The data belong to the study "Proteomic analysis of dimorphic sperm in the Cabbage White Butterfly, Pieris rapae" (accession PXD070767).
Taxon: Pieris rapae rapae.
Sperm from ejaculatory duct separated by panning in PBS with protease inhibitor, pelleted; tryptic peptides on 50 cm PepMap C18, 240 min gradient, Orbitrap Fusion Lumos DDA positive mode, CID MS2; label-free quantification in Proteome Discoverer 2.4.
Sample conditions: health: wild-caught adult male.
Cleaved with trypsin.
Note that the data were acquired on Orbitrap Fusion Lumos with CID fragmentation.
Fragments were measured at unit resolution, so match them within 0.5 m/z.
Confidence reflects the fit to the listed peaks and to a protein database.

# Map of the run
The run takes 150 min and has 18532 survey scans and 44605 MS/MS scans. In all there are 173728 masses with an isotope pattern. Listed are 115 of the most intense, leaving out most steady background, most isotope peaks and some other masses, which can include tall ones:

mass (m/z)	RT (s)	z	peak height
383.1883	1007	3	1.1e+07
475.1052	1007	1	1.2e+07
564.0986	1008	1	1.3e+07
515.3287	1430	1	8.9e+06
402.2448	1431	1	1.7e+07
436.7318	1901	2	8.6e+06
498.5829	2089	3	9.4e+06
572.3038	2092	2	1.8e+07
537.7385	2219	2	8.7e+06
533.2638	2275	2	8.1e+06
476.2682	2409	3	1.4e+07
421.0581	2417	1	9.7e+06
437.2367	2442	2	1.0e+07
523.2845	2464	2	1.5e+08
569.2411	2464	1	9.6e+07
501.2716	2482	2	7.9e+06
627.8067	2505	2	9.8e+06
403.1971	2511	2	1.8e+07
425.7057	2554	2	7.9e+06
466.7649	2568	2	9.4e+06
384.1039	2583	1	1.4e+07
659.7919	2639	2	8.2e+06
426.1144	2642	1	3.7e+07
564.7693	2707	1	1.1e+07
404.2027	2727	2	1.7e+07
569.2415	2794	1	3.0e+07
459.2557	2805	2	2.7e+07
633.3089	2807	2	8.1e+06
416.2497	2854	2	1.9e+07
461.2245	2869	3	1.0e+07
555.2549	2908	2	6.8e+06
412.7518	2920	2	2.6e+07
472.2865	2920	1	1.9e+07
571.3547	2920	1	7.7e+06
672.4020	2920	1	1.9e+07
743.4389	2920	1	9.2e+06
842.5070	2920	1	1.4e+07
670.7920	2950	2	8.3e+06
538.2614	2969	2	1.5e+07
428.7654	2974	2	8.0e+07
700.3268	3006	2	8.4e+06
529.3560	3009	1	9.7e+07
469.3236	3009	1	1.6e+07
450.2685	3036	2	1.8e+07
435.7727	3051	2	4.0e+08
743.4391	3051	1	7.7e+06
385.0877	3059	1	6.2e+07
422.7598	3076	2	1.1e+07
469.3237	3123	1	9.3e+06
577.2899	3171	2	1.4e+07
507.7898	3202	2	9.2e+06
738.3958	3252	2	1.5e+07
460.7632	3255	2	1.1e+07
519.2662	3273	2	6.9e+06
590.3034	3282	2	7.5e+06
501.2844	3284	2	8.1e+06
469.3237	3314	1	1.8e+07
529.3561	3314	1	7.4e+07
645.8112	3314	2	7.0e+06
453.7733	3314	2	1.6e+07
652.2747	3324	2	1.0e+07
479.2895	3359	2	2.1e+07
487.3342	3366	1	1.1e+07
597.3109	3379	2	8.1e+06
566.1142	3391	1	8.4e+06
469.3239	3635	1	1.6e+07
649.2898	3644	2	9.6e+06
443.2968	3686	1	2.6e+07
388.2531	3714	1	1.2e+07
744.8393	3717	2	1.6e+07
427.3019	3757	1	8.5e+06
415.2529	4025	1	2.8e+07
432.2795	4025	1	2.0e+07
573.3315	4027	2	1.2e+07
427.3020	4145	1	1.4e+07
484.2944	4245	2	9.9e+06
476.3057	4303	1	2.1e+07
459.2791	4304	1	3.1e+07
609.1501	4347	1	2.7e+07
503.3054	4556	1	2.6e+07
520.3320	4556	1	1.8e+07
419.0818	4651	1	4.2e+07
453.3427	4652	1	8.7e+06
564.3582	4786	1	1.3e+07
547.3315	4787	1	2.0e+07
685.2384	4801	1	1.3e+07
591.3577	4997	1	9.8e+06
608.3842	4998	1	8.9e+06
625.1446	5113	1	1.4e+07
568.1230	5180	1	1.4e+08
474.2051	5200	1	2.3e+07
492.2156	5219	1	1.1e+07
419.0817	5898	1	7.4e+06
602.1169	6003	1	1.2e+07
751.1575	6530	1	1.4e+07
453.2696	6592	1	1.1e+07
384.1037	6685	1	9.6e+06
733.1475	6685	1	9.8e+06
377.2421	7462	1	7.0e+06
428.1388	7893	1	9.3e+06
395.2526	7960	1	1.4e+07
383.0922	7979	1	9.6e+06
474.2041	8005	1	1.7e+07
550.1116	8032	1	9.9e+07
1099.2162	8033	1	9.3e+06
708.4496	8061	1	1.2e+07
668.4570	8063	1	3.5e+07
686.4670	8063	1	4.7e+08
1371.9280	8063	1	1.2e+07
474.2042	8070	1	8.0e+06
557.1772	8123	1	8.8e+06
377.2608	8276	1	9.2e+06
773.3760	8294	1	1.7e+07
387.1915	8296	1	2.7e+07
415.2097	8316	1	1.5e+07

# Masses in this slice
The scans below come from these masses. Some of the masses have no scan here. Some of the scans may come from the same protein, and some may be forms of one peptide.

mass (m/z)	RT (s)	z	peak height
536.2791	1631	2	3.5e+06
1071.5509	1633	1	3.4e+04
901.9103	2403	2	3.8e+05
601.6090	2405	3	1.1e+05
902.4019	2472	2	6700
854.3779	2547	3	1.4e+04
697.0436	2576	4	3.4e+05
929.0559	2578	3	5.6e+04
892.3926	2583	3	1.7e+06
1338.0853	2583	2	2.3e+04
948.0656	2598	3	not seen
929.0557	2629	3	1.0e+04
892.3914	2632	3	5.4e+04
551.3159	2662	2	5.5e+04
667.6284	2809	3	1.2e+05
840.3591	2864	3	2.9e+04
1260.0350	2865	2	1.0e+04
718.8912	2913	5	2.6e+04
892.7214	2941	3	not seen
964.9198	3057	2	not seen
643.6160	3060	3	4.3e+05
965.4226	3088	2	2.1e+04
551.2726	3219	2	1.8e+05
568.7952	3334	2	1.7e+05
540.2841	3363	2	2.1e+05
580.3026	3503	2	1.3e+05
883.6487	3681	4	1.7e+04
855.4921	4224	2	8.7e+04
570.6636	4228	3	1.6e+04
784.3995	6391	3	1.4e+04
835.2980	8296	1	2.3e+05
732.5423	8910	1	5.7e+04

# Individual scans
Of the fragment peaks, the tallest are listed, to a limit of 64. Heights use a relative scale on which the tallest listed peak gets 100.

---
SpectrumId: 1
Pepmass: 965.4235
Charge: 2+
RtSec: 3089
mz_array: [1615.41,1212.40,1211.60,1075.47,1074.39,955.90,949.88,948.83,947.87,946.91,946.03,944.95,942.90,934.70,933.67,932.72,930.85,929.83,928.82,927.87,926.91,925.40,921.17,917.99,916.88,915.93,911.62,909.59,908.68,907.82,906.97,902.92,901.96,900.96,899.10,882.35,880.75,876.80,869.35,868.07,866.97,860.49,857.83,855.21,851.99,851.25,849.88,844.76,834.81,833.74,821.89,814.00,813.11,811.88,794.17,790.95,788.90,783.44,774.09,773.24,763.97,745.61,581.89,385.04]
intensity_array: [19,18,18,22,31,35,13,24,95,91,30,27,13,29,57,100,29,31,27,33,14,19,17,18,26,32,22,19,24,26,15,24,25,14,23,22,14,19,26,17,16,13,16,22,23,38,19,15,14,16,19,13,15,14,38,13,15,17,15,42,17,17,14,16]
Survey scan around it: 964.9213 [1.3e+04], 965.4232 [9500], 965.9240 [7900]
Labelled peaks:
1074.39	y11+
1211.60	y12+ +H
900.96	y17++
929.83	y18++ +G
855.21	b8+
955.90	p-H2O++
1075.47	y11+ isotope
First choice: AGDEDETHGGSGEAIAAWR selected as M+1
Certainty: very low, 35%
Alternatives: anything else - moderate, 65%
Source protein: Uncharacterized protein (A0A220K8J2, Pieris rapae), if the peptide is right

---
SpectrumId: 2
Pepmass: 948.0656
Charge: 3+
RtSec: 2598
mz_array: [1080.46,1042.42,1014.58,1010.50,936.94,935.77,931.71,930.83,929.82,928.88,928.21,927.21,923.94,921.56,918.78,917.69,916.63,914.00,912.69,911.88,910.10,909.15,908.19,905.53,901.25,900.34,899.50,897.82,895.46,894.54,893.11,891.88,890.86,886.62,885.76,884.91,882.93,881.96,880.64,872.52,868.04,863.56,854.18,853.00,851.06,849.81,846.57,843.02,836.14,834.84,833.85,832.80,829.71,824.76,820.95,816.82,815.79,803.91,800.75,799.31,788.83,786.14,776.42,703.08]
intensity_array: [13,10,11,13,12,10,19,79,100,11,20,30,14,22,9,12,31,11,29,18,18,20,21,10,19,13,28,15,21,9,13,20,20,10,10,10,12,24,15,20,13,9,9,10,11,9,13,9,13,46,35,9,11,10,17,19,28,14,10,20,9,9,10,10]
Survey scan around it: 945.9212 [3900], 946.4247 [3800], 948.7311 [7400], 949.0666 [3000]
Labelled peaks: nothing assigned
First choice: no peptide assigned

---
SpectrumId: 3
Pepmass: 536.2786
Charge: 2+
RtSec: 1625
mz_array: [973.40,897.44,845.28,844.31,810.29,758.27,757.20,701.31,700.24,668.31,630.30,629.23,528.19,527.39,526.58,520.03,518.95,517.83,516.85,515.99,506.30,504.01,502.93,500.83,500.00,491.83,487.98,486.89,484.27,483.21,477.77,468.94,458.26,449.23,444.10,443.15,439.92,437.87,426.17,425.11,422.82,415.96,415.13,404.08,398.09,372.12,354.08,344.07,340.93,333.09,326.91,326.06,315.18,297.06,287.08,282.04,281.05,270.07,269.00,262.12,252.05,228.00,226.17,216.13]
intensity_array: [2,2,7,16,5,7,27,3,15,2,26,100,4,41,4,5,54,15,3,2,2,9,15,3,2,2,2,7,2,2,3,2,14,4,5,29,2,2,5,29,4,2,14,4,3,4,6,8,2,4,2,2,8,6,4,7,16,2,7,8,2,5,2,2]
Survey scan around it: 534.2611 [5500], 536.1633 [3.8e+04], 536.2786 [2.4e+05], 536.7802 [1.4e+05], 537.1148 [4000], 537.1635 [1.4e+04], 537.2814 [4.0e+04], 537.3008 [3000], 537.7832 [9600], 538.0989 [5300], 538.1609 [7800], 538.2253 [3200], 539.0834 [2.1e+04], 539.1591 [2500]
Labelled peaks:
262.12	y2+ +SR
333.09	y3+ +A
404.08	y4+ +A
629.23	y6+ +PQ
700.24	y7+ +A
757.20	y8+ +G
844.31	y9+ +S
458.26	y10++ +A
228.00	b3+ +VGA
372.12	b5+ +SG
443.15	b6+ +A
668.31	b8+ +PQ
810.29	b10+ +AA
297.06	b4-H2O+
354.08	b5-H2O+
425.11	b6-H2O+
287.08	a4+
344.07	a5+
415.13	a6+
527.39	p-H2O++
426.17	b6-H2O+ isotope
444.10	b6+ isotope
630.30	y6+ isotope
701.31	y7+ isotope
758.27	y8+ isotope
845.28	y9+ isotope
First choice: VGASGAPQAASR
Certainty: very high, 99%
Alternatives: none close
Source protein: Uncharacterized protein (A0A220K8J2, Pieris rapae)

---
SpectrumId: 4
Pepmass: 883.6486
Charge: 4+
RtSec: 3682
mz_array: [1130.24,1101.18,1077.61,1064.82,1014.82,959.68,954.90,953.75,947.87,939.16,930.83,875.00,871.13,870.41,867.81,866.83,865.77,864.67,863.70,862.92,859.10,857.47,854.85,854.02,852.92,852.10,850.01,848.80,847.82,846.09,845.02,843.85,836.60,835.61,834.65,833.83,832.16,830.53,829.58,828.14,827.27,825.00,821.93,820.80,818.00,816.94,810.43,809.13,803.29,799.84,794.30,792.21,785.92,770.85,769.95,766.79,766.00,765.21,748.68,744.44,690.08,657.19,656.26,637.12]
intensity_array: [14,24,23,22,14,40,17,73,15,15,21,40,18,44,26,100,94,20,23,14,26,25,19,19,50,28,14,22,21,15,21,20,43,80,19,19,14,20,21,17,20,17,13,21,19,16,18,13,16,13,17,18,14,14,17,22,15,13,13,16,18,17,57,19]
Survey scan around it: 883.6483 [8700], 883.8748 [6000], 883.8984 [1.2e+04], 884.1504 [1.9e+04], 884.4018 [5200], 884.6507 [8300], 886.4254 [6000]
Labelled peaks:
656.26	y7+
835.61	y25+++
865.77	b14++
959.68	b26+++
657.19	y7+ isotope
First choice: YYYIPRN[+0.9840]GEDAEEKEAVVEDDSAGSSPNAAAGR
Certainty: low, 40%
Alternatives: anything else - low, 60%
Source protein: Uncharacterized protein (A0A220K8J2, Pieris rapae), if the peptide is right

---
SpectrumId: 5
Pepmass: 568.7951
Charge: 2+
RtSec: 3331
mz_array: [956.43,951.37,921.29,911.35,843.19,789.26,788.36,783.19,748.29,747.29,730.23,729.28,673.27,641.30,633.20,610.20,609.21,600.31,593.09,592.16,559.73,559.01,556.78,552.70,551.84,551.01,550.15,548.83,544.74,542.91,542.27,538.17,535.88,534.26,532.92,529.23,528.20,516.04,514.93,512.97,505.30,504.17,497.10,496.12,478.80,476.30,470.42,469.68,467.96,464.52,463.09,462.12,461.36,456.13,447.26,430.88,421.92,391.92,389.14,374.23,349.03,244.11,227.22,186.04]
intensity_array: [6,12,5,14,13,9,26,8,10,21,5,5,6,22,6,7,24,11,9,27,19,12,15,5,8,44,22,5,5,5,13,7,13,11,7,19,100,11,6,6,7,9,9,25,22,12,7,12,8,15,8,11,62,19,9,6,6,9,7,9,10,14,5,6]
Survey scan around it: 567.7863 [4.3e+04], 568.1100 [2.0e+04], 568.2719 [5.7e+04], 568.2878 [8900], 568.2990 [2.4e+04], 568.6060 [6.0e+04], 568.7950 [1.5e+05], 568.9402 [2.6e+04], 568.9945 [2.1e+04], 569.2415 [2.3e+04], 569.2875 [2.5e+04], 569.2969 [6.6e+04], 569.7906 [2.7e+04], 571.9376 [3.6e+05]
Labelled peaks:
528.20	y4+
641.30	y5+ +L
788.36	y6+ +F
951.37	y7+ +Y
476.30	y7++
186.04	b2+ +[+57.0215]-AG
349.03	b3+ +Y
496.12	b4+ +F
609.21	b5+ +L
559.73	p-H2O++
497.10	b4+ isotope
529.23	y4+ isotope
610.20	b5+ isotope
789.26	y6+ isotope
First choice: [+57.0215]-AGYFLPQQR
Certainty: moderate, 65%
Alternatives: anything else - very low, 35%
Source protein: Uncharacterized protein (A0A220K8J2, Pieris rapae), if the peptide is right

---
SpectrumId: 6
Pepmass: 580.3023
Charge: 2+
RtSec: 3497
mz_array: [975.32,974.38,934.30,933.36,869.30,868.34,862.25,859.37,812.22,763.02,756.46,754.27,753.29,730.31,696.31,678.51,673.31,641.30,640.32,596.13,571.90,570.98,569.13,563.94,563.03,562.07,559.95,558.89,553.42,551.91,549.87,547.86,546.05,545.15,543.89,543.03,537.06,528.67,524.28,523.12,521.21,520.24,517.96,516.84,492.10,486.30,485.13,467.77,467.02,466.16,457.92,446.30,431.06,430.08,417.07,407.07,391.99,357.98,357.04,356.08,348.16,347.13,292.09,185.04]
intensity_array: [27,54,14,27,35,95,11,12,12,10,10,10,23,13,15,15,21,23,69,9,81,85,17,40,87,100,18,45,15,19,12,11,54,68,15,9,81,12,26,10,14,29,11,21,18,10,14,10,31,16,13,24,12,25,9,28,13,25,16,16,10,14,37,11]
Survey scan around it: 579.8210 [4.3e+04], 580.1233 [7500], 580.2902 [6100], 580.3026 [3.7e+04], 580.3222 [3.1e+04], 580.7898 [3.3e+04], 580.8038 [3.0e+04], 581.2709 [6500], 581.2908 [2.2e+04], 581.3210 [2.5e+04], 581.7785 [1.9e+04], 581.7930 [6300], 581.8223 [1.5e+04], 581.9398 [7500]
Labelled peaks:
430.08	y4+
640.32	y6+ +PL
753.29	y7+ +L
868.34	y8+ +D
292.09	b2+ +YQ
407.07	b3+ +D
520.24	b4+ +L
730.31	b6+ +PL
492.10	a4+
570.98	p-H2O++
521.21	b4+ isotope
641.30	y6+ isotope
754.27	y7+ isotope
869.30	y8+ isotope
First choice: YQDLPLPADK
Certainty: very high, 98%
Alternatives: none close
Source protein: Glutamine synthetase (PMACD_LOCUS744, A0A821LJK3, Pieris macdunnoughi)

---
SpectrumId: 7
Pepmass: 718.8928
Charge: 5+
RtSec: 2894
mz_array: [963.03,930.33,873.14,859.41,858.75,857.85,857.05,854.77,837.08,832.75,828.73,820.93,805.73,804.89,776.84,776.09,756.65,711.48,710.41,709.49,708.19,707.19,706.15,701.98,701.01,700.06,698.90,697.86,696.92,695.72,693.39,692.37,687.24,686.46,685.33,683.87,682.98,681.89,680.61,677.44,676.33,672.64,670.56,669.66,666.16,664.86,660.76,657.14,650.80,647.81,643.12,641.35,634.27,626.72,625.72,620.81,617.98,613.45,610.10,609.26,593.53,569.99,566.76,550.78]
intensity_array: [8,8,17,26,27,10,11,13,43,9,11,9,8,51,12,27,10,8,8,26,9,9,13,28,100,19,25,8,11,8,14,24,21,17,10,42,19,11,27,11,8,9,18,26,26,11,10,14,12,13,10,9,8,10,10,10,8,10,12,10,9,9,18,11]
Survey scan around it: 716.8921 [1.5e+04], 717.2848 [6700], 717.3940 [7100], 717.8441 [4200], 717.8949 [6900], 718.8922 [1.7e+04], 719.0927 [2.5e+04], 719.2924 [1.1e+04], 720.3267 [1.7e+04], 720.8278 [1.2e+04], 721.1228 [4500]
Labelled peaks:
686.46	y6+
First choice: TGSEDGC[+57.0215]C[+57.0215]GHGEADREGASYYNGPGGYVHGTESR selected as M+1
Certainty: low, 40%
Alternatives: anything else - low, 60%
Source protein: Uncharacterized protein (A0A220K8J2, Pieris rapae), if the peptide is right

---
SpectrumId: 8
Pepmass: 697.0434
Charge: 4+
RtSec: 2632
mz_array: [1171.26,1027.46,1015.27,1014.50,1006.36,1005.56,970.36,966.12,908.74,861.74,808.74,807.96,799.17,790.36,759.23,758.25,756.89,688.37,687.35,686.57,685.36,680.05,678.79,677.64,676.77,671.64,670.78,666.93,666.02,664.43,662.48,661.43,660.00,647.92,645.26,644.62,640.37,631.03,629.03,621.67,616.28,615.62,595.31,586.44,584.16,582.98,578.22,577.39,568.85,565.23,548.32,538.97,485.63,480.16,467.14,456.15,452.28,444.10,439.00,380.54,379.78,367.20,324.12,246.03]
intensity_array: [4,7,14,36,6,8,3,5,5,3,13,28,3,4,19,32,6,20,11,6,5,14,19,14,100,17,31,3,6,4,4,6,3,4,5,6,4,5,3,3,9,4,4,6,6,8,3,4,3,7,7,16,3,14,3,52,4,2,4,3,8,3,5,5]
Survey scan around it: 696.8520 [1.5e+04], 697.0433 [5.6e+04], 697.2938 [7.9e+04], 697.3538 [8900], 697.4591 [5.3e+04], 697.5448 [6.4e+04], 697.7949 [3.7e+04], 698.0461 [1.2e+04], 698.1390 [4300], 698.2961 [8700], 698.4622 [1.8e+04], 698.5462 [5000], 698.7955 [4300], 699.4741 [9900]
Labelled peaks:
807.96	y14++
538.97	y14+++
966.12	y17++ +DSN
1014.50	y18++ +P
676.77	y18+++
687.35	b6+
758.25	b7+ +A
379.78	b7++
970.36	b9+ +PD
790.36	y7-NH3+
670.78	y18-H2O+++
759.23	b7+ isotope
First choice: KDDAAWAPDSNPQDNHSEESDDVSR
Certainty: high, 90%
Alternatives: none close
Source protein: Uncharacterized protein (A0A220K8J2, Pieris rapae)

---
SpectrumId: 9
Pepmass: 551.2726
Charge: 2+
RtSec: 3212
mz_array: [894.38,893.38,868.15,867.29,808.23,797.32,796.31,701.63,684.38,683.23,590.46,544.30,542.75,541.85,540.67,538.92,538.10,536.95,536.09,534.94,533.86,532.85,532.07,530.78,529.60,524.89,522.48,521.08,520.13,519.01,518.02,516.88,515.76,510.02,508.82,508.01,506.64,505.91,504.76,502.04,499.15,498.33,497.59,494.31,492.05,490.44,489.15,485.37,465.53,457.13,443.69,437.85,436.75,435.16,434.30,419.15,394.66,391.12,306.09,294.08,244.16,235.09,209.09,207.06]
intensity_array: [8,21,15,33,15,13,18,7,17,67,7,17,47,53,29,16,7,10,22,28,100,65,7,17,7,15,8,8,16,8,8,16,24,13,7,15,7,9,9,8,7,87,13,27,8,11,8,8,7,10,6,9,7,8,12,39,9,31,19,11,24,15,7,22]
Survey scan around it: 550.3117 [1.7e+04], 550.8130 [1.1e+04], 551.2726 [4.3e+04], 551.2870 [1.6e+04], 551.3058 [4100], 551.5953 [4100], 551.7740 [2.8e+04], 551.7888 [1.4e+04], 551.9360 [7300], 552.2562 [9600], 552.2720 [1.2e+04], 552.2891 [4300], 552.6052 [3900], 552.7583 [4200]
Labelled peaks:
435.16	y3+ +C[+57.0215]QK
683.23	y5+ +FT
796.31	y6+ +I
867.29	y7+ +A
434.30	y7++
235.09	b2+ +YA
306.09	b3+ +A
419.15	b4+ +I
207.06	a2+
541.85	p-H2O++
684.38	y5+ isotope
868.15	y7+ isotope
First choice: YAAIFTC[+57.0215]QK
Certainty: very high, 99%
Alternatives: none close
Source protein: Lipocalin/cytosolic fatty-acid binding domain-containing protein (PIBRA_LOCUS4975, A0A9P0XAY5, Pieris brassicae)

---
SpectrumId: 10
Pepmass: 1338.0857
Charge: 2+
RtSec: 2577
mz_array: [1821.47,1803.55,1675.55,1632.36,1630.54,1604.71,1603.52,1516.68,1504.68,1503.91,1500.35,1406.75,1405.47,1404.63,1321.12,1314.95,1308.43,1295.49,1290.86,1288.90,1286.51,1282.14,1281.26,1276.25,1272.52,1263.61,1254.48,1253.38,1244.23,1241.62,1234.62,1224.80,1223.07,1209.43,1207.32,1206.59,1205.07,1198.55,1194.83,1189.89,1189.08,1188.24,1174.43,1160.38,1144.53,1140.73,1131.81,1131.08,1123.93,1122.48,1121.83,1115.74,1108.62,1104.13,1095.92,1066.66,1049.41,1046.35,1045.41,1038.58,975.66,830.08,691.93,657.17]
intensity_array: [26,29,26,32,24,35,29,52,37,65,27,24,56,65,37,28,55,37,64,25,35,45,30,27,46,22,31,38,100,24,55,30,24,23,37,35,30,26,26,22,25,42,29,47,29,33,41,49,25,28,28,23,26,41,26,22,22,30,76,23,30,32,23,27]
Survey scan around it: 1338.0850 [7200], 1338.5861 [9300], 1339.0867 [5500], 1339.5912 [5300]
Labelled peaks:
1045.41	y12+
1160.38	y13+ +D
1404.63	y15+ +ED
1503.91	y16+ +V
1188.24	y24++
1281.26	y26++ +GE
1630.54	b15+
1144.53	a11+
1046.35	y12+ isotope
1405.47	y15+ isotope
First choice: NGEDAEEKEAVVEDDSAGSSPNAAAGR
Certainty: high, 90%
Alternatives: none close
Source protein: Uncharacterized protein (A0A220K8J2, Pieris rapae)

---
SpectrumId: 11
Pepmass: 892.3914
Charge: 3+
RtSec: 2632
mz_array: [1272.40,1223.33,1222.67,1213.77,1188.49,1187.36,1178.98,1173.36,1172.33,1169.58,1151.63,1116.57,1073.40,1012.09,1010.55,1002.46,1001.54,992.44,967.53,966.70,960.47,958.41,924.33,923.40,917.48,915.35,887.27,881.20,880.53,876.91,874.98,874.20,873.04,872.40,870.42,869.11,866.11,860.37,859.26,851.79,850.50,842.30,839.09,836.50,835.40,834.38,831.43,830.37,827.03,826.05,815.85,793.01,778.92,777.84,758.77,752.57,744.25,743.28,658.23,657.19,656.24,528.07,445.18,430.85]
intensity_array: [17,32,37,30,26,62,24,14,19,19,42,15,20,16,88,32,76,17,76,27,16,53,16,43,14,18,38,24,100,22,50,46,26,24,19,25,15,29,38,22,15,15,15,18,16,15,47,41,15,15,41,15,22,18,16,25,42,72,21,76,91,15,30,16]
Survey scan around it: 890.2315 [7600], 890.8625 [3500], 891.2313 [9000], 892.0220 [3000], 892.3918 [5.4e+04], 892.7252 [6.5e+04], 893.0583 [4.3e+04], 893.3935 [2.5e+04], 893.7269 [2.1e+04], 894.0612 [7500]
Labelled peaks:
445.18	y5+
656.24	y7+ +PN
743.28	y8+ +S
830.37	y9+ +S
887.27	y10+ +G
958.41	y11+ +A
752.57	y16++
1073.40	b10+
1172.33	b11+ +V
758.77	b14++ +VED
815.85	b15++ +D
859.26	b16++ +S
923.40	b18++ +AG
966.70	b19++ +S
1010.55	b20++ +S
1151.63	b23++ +PNA
1222.67	b25++ +AA
850.50	b16-H2O++
1001.54	b20-H2O++
744.25	y8+ isotope
1173.36	b11+ isotope
First choice: NGEDAEEKEAVVEDDSAGSSPNAAAGR
Certainty: very high, 99%
Alternatives: none close
Source protein: Uncharacterized protein (A0A220K8J2, Pieris rapae)

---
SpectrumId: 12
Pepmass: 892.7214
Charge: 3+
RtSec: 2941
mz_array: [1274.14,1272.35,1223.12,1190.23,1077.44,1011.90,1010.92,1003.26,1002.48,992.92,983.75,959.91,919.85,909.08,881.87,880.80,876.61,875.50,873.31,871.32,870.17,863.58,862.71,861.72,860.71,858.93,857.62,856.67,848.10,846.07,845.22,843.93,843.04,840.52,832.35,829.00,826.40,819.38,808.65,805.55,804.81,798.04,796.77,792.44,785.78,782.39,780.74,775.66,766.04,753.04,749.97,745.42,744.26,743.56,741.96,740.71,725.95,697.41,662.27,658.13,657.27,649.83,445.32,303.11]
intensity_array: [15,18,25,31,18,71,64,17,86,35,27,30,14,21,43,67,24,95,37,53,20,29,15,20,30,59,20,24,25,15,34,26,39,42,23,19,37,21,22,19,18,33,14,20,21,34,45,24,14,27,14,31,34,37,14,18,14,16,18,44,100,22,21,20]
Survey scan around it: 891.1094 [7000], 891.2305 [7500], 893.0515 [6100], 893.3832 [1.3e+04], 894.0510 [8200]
Against scan 11, this peptide measures about 0.99 Da heavier. The peaks in common include scan 11's b25++, y5+ and y16++.
Labelled peaks:
303.11	y3+ +AGR
445.32	y5+ +AA
657.27	y7+ +PN[+0.9840]
744.26	y8+ +S
753.04	y16++
873.31	b8+
1002.48	b9+ +E
1223.12	b25++
658.13	y7+ isotope
First choice: NGEDAEEKEAVVEDDSAGSSPN[+0.9840]AAAGR
Certainty: moderate, 80%
Alternatives: anything else - very low, 20%
Source protein: Uncharacterized protein (A0A220K8J2, Pieris rapae), if the peptide is right

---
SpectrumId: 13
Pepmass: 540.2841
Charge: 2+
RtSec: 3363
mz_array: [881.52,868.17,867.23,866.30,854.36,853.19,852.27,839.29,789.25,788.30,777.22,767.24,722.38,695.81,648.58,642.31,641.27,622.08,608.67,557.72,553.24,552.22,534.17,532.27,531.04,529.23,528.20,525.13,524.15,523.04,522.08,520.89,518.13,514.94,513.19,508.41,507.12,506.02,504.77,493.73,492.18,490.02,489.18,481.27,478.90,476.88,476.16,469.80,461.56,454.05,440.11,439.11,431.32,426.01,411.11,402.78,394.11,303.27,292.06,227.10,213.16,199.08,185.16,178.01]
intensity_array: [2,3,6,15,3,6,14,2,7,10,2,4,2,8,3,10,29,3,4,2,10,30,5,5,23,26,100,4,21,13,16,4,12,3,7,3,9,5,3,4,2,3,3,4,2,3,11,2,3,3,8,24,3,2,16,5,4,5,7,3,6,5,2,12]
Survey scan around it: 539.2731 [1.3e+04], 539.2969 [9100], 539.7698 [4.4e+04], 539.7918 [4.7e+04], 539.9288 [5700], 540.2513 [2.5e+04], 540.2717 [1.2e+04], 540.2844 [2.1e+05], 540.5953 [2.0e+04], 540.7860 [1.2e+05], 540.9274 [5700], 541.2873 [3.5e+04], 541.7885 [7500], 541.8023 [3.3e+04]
Labelled peaks:
528.20	y4+
641.27	y5+ +L
788.30	y6+ +F
476.16	y7++ +Y
292.06	b3+ +AGY
439.11	b4+ +F
552.22	b5+ +L
777.22	b7+ +PQ
534.17	b5-H2O+
411.11	a4+
531.04	p-H2O++
440.11	b4+ isotope
529.23	y4+ isotope
553.24	b5+ isotope
642.31	y5+ isotope
First choice: AGYFLPQQR
Certainty: very high, 99%
Alternatives: none close
Source protein: Uncharacterized protein (A0A220K8J2, Pieris rapae)

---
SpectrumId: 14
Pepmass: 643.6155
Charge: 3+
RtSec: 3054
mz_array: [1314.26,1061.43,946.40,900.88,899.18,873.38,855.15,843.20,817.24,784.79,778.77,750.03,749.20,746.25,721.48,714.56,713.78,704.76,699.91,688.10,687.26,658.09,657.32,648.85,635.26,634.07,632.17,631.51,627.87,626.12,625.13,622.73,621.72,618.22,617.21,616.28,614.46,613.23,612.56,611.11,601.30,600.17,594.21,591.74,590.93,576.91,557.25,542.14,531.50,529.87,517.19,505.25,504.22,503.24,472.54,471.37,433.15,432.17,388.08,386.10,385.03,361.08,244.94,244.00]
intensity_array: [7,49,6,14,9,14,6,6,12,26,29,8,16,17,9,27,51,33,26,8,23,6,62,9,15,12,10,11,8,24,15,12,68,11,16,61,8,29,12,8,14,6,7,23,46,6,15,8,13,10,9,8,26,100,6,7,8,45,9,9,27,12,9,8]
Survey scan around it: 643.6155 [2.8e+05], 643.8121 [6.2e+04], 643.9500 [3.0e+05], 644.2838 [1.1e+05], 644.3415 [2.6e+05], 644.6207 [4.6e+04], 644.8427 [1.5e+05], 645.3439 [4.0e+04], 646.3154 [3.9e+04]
Labelled peaks:
361.08	y2+ +WR
432.17	y3+ +A
503.24	y4+ +A
616.28	y5+ +I
687.26	y6+ +A
873.38	y8+ +GE
721.48	y14++
778.77	y15++ +D
843.20	y16++ +E
900.88	y17++ +D
244.00	b3+ +AGD
855.15	b8+
557.25	b12++
621.72	b13++ +E
713.78	b15++ +AI
749.20	b16++ +A
784.79	b17++ +A
704.76	b15-H2O++
657.32	b14++ or y13++
433.15	y3+ isotope
504.22	y4+ isotope
688.10	y6+ isotope
First choice: AGDEDETHGGSGEAIAAWR
Certainty: very high, 99%
Alternatives: none close
Source protein: Uncharacterized protein (A0A220K8J2, Pieris rapae)

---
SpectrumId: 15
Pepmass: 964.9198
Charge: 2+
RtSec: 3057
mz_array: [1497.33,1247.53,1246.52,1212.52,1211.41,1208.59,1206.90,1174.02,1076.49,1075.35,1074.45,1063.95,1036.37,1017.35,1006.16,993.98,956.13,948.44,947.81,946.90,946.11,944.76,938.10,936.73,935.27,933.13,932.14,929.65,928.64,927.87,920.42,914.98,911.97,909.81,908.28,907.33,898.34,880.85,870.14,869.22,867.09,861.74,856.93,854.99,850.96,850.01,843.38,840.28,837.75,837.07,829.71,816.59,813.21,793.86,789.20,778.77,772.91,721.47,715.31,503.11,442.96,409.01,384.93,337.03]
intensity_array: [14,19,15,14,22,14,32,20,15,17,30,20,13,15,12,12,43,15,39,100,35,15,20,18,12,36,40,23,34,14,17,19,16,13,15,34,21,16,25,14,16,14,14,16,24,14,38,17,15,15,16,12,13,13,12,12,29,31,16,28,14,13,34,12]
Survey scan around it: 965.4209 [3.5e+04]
Same neutral mass as scan 14, at another charge and at about the same time. Shared peaks include scan 14's b8+, y4+, y14++, y15++ and y16++.
Labelled peaks:
503.11	y4+
1017.35	y10+
1074.45	y11+ +G
1211.41	y12+ +H
721.47	y14++ +ET
778.77	y15++ +D
843.38	y16++ +E
854.99	b8+
1497.33	b16+
837.07	b8-H2O+
956.13	p-H2O++
1075.35	y11+ isotope
1212.52	y12+ isotope
First choice: AGDEDETHGGSGEAIAAWR
Certainty: very high, 99%
Alternatives: none close
Source protein: Uncharacterized protein (A0A220K8J2, Pieris rapae)

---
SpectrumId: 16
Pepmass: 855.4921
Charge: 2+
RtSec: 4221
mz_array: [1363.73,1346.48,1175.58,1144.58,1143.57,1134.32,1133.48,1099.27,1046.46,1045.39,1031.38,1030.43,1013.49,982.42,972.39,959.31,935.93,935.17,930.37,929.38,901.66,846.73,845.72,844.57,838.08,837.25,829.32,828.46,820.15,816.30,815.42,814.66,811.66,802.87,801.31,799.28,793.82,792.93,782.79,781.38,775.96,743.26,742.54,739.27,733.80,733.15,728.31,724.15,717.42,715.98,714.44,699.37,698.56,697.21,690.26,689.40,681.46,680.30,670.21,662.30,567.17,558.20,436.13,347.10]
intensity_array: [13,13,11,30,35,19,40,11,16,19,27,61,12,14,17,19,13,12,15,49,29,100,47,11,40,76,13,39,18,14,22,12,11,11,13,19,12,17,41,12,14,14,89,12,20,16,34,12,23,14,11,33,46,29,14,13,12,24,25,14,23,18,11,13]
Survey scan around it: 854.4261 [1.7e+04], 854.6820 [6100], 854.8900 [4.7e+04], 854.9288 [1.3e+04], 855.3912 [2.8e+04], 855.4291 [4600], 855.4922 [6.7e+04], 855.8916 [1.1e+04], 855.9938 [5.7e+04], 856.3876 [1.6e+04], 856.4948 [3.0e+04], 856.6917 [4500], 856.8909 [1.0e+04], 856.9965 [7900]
Labelled peaks:
347.10	y3+ +LSK
728.31	y7+
815.42	y8+ +S
929.38	y9+ +N
1030.43	y10+ +T
1143.57	y11+ +L
742.54	y15++
567.17	b6+
680.30	b7+ +L
781.38	b8+ +T
982.42	b10+ +NS
1363.73	b14+
662.30	b7-H2O+
1175.58	b12-H2O+
846.73	p-H2O++
681.46	b7+ isotope
816.30	y8+ isotope
930.37	y9+ isotope
1031.38	y10+ isotope
1144.58	y11+ isotope
First choice: ILSGPVLTNSPNAVLSK
Certainty: very high, 99%
Alternatives: none close
Source protein: Glutamine synthetase (PMACD_LOCUS744, A0A821LJK3, Pieris macdunnoughi)

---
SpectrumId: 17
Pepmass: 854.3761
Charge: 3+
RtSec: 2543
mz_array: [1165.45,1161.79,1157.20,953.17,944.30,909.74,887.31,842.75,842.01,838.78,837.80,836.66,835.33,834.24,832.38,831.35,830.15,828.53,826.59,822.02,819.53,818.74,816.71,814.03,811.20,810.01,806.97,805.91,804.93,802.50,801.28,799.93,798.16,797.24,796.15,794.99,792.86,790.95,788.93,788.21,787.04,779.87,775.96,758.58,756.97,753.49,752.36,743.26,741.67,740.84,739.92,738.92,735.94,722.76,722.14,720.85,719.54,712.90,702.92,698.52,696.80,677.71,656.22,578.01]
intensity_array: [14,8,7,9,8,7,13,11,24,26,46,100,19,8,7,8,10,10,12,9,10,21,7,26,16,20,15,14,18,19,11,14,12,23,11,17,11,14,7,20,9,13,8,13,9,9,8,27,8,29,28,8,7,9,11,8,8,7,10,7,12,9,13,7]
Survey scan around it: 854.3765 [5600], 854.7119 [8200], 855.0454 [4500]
Compared with scan 11, this peptide measures about 114.05 Da lighter. The peaks in common include that scan's y7+, y8+, y10+ and y16++. Moved by the same mass, divided by the ion's charge: scan 11's b19++ to 909.74 (b18++ here), b25++ to 1165.45 (b24++ here).
Labelled peaks:
656.22	y7+
743.26	y8+ +S
887.31	y10+ +GS
702.92	y15++
752.36	y16++ +V
909.74	b18++
1165.45	b24++
First choice: GEDAEEKEAVVEDDSAGSSPNAAAGR
Certainty: moderate, 65%
Alternatives: anything else - very low, 35%
Source protein: Uncharacterized protein (A0A220K8J2, Pieris rapae), if the peptide is right

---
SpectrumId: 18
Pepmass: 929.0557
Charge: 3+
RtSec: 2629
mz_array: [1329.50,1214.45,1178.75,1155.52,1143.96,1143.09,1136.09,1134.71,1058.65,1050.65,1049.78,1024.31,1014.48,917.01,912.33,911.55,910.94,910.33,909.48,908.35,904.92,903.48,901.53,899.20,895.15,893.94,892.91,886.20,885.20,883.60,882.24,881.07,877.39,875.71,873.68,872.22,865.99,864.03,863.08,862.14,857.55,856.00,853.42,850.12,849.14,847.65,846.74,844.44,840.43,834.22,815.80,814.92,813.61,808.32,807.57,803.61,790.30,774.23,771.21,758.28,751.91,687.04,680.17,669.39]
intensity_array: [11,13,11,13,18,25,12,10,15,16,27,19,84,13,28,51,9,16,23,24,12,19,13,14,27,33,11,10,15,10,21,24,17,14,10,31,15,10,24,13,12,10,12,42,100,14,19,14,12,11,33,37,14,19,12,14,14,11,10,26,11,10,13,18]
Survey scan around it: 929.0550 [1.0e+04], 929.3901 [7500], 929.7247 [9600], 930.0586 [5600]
Labelled peaks:
908.35	y16++
1014.48	y18++ +PD
1143.09	y20++ +WA
1178.75	y21++ +A
758.28	b7+
813.61	b15++
1155.52	b21++
First choice: KDDAAWAPDSNPQDNHSEESDDVSR
Certainty: high, 90%
Alternatives: none close
Source protein: Uncharacterized protein (A0A220K8J2, Pieris rapae)

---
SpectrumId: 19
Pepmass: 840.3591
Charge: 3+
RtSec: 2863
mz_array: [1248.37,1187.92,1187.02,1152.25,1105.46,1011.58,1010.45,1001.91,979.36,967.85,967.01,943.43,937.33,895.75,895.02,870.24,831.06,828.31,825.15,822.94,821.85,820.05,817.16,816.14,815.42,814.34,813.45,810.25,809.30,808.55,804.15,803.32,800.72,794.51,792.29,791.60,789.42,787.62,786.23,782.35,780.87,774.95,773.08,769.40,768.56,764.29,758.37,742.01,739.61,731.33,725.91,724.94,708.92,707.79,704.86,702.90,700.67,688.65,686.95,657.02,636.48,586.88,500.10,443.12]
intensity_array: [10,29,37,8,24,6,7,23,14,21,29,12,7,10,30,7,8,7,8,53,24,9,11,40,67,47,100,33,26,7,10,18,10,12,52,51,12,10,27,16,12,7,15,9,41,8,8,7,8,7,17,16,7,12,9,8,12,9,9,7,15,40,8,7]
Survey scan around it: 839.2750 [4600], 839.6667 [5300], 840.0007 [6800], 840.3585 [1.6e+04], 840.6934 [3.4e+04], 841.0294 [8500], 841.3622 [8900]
Against scan 11, this peptide measures about 156.10 Da lighter. The peaks in common include that scan's b14++, b15++, b19++ and b20++. Moved by the same mass: that scan's y7+ to 500.10 (y6+ here), y10+ to 731.33 (y9+ here).
Labelled peaks:
500.10	y6+
731.33	y9+ +GSS
1248.37	y14+
586.88	b11++
636.48	b12++ +V
700.67	b13++ +E
758.37	b14++ +D
816.14	b15++ +D
895.02	b17++ +SA
967.01	b19++ +GS
1010.45	b20++ +S
1187.02	b24++
First choice: NGEDAEEKEAVVEDDSAGSSPNAAAG
Certainty: high, 90%
Alternatives: none close
Source protein: Uncharacterized protein (A0A220K8J2, Pieris rapae)

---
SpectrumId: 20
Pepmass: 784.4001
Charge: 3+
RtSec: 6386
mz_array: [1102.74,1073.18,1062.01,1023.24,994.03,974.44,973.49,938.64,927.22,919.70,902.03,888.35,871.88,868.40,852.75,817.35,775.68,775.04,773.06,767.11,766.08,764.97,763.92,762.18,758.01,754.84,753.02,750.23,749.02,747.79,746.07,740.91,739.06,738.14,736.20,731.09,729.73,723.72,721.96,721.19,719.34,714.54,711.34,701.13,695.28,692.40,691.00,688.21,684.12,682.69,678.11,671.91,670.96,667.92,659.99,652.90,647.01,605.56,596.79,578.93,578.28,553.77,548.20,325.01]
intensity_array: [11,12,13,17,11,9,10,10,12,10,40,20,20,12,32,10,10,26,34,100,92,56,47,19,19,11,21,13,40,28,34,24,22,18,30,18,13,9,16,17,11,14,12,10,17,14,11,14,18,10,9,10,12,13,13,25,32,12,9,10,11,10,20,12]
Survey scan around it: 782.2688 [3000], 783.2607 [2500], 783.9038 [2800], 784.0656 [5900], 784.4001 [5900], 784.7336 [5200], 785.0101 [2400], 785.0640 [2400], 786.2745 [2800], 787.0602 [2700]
Labelled peaks:
548.20	y5+
888.35	y9+
773.06	y16++
852.75	b18++
902.03	b19++ +V
994.03	b21++ +AL
1102.74	b23++ +GC[+57.0215]
647.01	b13++ or y6+
First choice: VESGSNC[+57.0215]AIFGLGAVGLAVALGC[+57.0215]K selected as M+1
Certainty: low, 50%
Alternatives: anything else - low, 50%
Source protein: S-(hydroxymethyl)glutathione dehydrogenase (PIBRA_LOCUS9331, A0A9P0TJT4, Pieris brassicae), if the peptide is right

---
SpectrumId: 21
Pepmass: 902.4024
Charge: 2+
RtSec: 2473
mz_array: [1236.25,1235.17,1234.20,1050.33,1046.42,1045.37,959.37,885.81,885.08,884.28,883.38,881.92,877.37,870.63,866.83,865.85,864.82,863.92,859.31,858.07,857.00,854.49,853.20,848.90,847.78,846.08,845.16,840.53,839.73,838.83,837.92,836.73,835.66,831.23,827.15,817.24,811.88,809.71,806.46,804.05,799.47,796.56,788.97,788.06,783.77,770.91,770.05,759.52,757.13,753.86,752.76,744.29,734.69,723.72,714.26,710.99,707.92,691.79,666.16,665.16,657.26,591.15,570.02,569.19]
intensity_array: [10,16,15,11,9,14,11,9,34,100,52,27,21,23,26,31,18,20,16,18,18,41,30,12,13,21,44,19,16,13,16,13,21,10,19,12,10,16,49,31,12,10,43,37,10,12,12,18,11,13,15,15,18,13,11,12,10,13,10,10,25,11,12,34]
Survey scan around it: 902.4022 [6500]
Labelled peaks:
657.26	y7+
744.29	y8+ +S
831.23	y9+ +S
959.37	y11+ +AG
845.16	b8+
846.08	b8+ isotope
First choice: EAVVEDDSAGSSPN[+0.9840]AAAGR
Certainty: low, 45%
Alternatives: anything else - low, 55%
Source protein: Uncharacterized protein (A0A220K8J2, Pieris rapae), if the peptide is right

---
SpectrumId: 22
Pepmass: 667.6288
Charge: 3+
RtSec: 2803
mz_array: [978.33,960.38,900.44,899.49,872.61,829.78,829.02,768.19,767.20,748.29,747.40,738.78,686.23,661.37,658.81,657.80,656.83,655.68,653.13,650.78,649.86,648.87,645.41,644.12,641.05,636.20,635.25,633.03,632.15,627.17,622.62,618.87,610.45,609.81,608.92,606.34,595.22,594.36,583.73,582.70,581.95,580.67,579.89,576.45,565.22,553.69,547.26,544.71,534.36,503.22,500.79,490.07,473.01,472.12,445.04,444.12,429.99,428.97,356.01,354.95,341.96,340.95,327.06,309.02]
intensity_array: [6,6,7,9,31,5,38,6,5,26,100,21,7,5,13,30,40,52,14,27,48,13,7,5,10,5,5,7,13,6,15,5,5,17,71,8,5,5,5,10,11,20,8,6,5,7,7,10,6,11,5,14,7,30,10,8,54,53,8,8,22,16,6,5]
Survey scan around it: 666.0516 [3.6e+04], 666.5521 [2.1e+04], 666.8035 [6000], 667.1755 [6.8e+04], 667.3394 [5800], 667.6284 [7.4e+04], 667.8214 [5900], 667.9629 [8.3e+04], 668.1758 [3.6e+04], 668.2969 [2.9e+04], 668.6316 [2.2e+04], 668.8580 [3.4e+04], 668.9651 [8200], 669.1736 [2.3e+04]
Labelled peaks:
686.23	y6+
503.22	y9++ +GYV
580.67	y11++ +PG
747.40	y14++ +YNG
829.02	y15++ +Y
872.61	y16++ +S
581.95	y16+++
653.13	b6-H2O+
608.92	y12++ or b12++
First choice: EGASYYNGPGGYVHGTESR
Certainty: high, 90%
Alternatives: none close
Source protein: Uncharacterized protein (A0A220K8J2, Pieris rapae)

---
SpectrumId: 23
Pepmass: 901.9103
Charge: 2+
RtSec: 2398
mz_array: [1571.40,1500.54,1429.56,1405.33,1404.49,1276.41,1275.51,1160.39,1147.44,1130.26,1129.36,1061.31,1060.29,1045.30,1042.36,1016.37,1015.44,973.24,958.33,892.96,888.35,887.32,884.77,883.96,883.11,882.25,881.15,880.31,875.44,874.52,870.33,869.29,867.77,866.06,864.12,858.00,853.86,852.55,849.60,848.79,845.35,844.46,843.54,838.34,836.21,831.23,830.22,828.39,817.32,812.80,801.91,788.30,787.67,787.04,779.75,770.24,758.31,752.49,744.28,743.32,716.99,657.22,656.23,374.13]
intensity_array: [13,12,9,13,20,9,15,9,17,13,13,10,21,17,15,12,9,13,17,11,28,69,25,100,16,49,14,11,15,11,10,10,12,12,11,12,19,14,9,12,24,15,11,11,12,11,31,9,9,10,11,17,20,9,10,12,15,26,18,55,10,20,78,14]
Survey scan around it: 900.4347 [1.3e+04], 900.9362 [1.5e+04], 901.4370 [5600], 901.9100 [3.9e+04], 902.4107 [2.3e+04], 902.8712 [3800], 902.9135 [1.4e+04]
Compared with scan 11, the neutral mass is about 872.35 Da lighter. The peaks in common include scan 11's y7+, y8+, y9+, y10+, y11+ and y16++.
Labelled peaks:
374.13	y4+
656.23	y7+ +PNA
743.32	y8+ +S
830.22	y9+ +S
887.32	y10+ +G
958.33	y11+ +A
1045.30	y12+ +S
1160.39	y13+ +D
1275.51	y14+ +D
1404.49	y15+ +E
752.49	y16++ +V
801.91	y17++ +V
758.31	b7+
845.35	b8+ +S
973.24	b10+ +AG
1060.29	b11+ +S
1147.44	b12+ +S
1429.56	b15+ +PNA
1500.54	b16+ +A
1571.40	b17+ +A
869.29	y10-H2O+
1042.36	b11-H2O+
1129.36	b12-H2O+
817.32	a8+
892.96	p-H2O++
657.22	y7+ isotope
744.28	y8+ isotope
831.23	y9+ isotope
888.35	y10+ isotope
1061.31	b11+ isotope
1276.41	y14+ isotope
1405.33	y15+ isotope
First choice: EAVVEDDSAGSSPNAAAGR
Certainty: very high, 99%
Alternatives: none close
Source protein: Uncharacterized protein (A0A220K8J2, Pieris rapae)

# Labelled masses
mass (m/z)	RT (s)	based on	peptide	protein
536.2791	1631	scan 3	VGASGAPQAASR	Uncharacterized protein (A0A220K8J2)
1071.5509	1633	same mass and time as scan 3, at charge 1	VGASGAPQAASR	Uncharacterized protein (A0A220K8J2)
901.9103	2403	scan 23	EAVVEDDSAGSSPNAAAGR	Uncharacterized protein (A0A220K8J2)
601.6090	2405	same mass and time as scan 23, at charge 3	EAVVEDDSAGSSPNAAAGR	Uncharacterized protein (A0A220K8J2)
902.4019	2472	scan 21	EAVVEDDSAGSSPN[+0.9840]AAAGR (only a guess)	Uncharacterized protein (A0A220K8J2), if the peptide is right
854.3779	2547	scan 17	GEDAEEKEAVVEDDSAGSSPNAAAGR (uncertain)	Uncharacterized protein (A0A220K8J2), if the peptide is right
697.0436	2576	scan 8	KDDAAWAPDSNPQDNHSEESDDVSR	Uncharacterized protein (A0A220K8J2)
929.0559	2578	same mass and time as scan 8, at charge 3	KDDAAWAPDSNPQDNHSEESDDVSR	Uncharacterized protein (A0A220K8J2)
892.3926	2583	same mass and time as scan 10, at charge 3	NGEDAEEKEAVVEDDSAGSSPNAAAGR	Uncharacterized protein (A0A220K8J2)
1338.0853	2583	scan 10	NGEDAEEKEAVVEDDSAGSSPNAAAGR	Uncharacterized protein (A0A220K8J2)
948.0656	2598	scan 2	unlabelled	-
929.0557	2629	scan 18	KDDAAWAPDSNPQDNHSEESDDVSR	Uncharacterized protein (A0A220K8J2)
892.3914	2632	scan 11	NGEDAEEKEAVVEDDSAGSSPNAAAGR	Uncharacterized protein (A0A220K8J2)
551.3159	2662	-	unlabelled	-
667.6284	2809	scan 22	EGASYYNGPGGYVHGTESR	Uncharacterized protein (A0A220K8J2)
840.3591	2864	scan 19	NGEDAEEKEAVVEDDSAGSSPNAAAG	Uncharacterized protein (A0A220K8J2)
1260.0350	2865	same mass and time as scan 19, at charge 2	NGEDAEEKEAVVEDDSAGSSPNAAAG	Uncharacterized protein (A0A220K8J2)
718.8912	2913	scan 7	TGSEDGC[+57.0215]C[+57.0215]GHGEADREGASYYNGPGGYVHGTESR selected as M+1 (only a guess)	Uncharacterized protein (A0A220K8J2), if the peptide is right
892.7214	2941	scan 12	NGEDAEEKEAVVEDDSAGSSPN[+0.9840]AAAGR (uncertain)	Uncharacterized protein (A0A220K8J2), if the peptide is right
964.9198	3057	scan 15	AGDEDETHGGSGEAIAAWR	Uncharacterized protein (A0A220K8J2)
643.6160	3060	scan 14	AGDEDETHGGSGEAIAAWR	Uncharacterized protein (A0A220K8J2)
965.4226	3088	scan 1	AGDEDETHGGSGEAIAAWR selected as M+1 (only a guess)	Uncharacterized protein (A0A220K8J2), if the peptide is right
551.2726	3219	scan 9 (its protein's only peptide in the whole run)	YAAIFTC[+57.0215]QK	Lipocalin/cytosolic fatty-acid binding domain-containing protein (A0A9P0XAY5) (rests on one peptide)
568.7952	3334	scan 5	[+57.0215]-AGYFLPQQR (uncertain)	Uncharacterized protein (A0A220K8J2), if the peptide is right
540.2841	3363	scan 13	AGYFLPQQR	Uncharacterized protein (A0A220K8J2)
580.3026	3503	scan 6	YQDLPLPADK	Glutamine synthetase (A0A821LJK3)
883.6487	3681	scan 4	YYYIPRN[+0.9840]GEDAEEKEAVVEDDSAGSSPNAAAGR (only a guess)	Uncharacterized protein (A0A220K8J2), if the peptide is right
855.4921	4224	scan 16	ILSGPVLTNSPNAVLSK	Glutamine synthetase (A0A821LJK3)
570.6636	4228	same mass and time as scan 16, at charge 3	ILSGPVLTNSPNAVLSK	Glutamine synthetase (A0A821LJK3)
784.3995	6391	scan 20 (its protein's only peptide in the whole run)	VESGSNC[+57.0215]AIFGLGAVGLAVALGC[+57.0215]K selected as M+1 (uncertain)	S-(hydroxymethyl)glutathione dehydrogenase (A0A9P0TJT4), if the peptide is right (rests on one peptide)
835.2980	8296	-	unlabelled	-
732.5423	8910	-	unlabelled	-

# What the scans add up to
- Scans 3, 8, 10, 11, 13, 14, 15, 18, 19, 22 and 23: 8 peptides of Uncharacterized protein (A0A220K8J2, Pieris rapae). These scans cover residues 9-20, 46-98, 138-164 and 180-198 of its 219 residues. Scans 1, 4, 5, 7, 12, 17 and 21 may belong here too.
- Scans 6 and 16: 2 peptides of Glutamine synthetase (PMACD_LOCUS744, A0A821LJK3, Pieris macdunnoughi). These scans cover residues 13-29 and 35-44 of its 381 residues.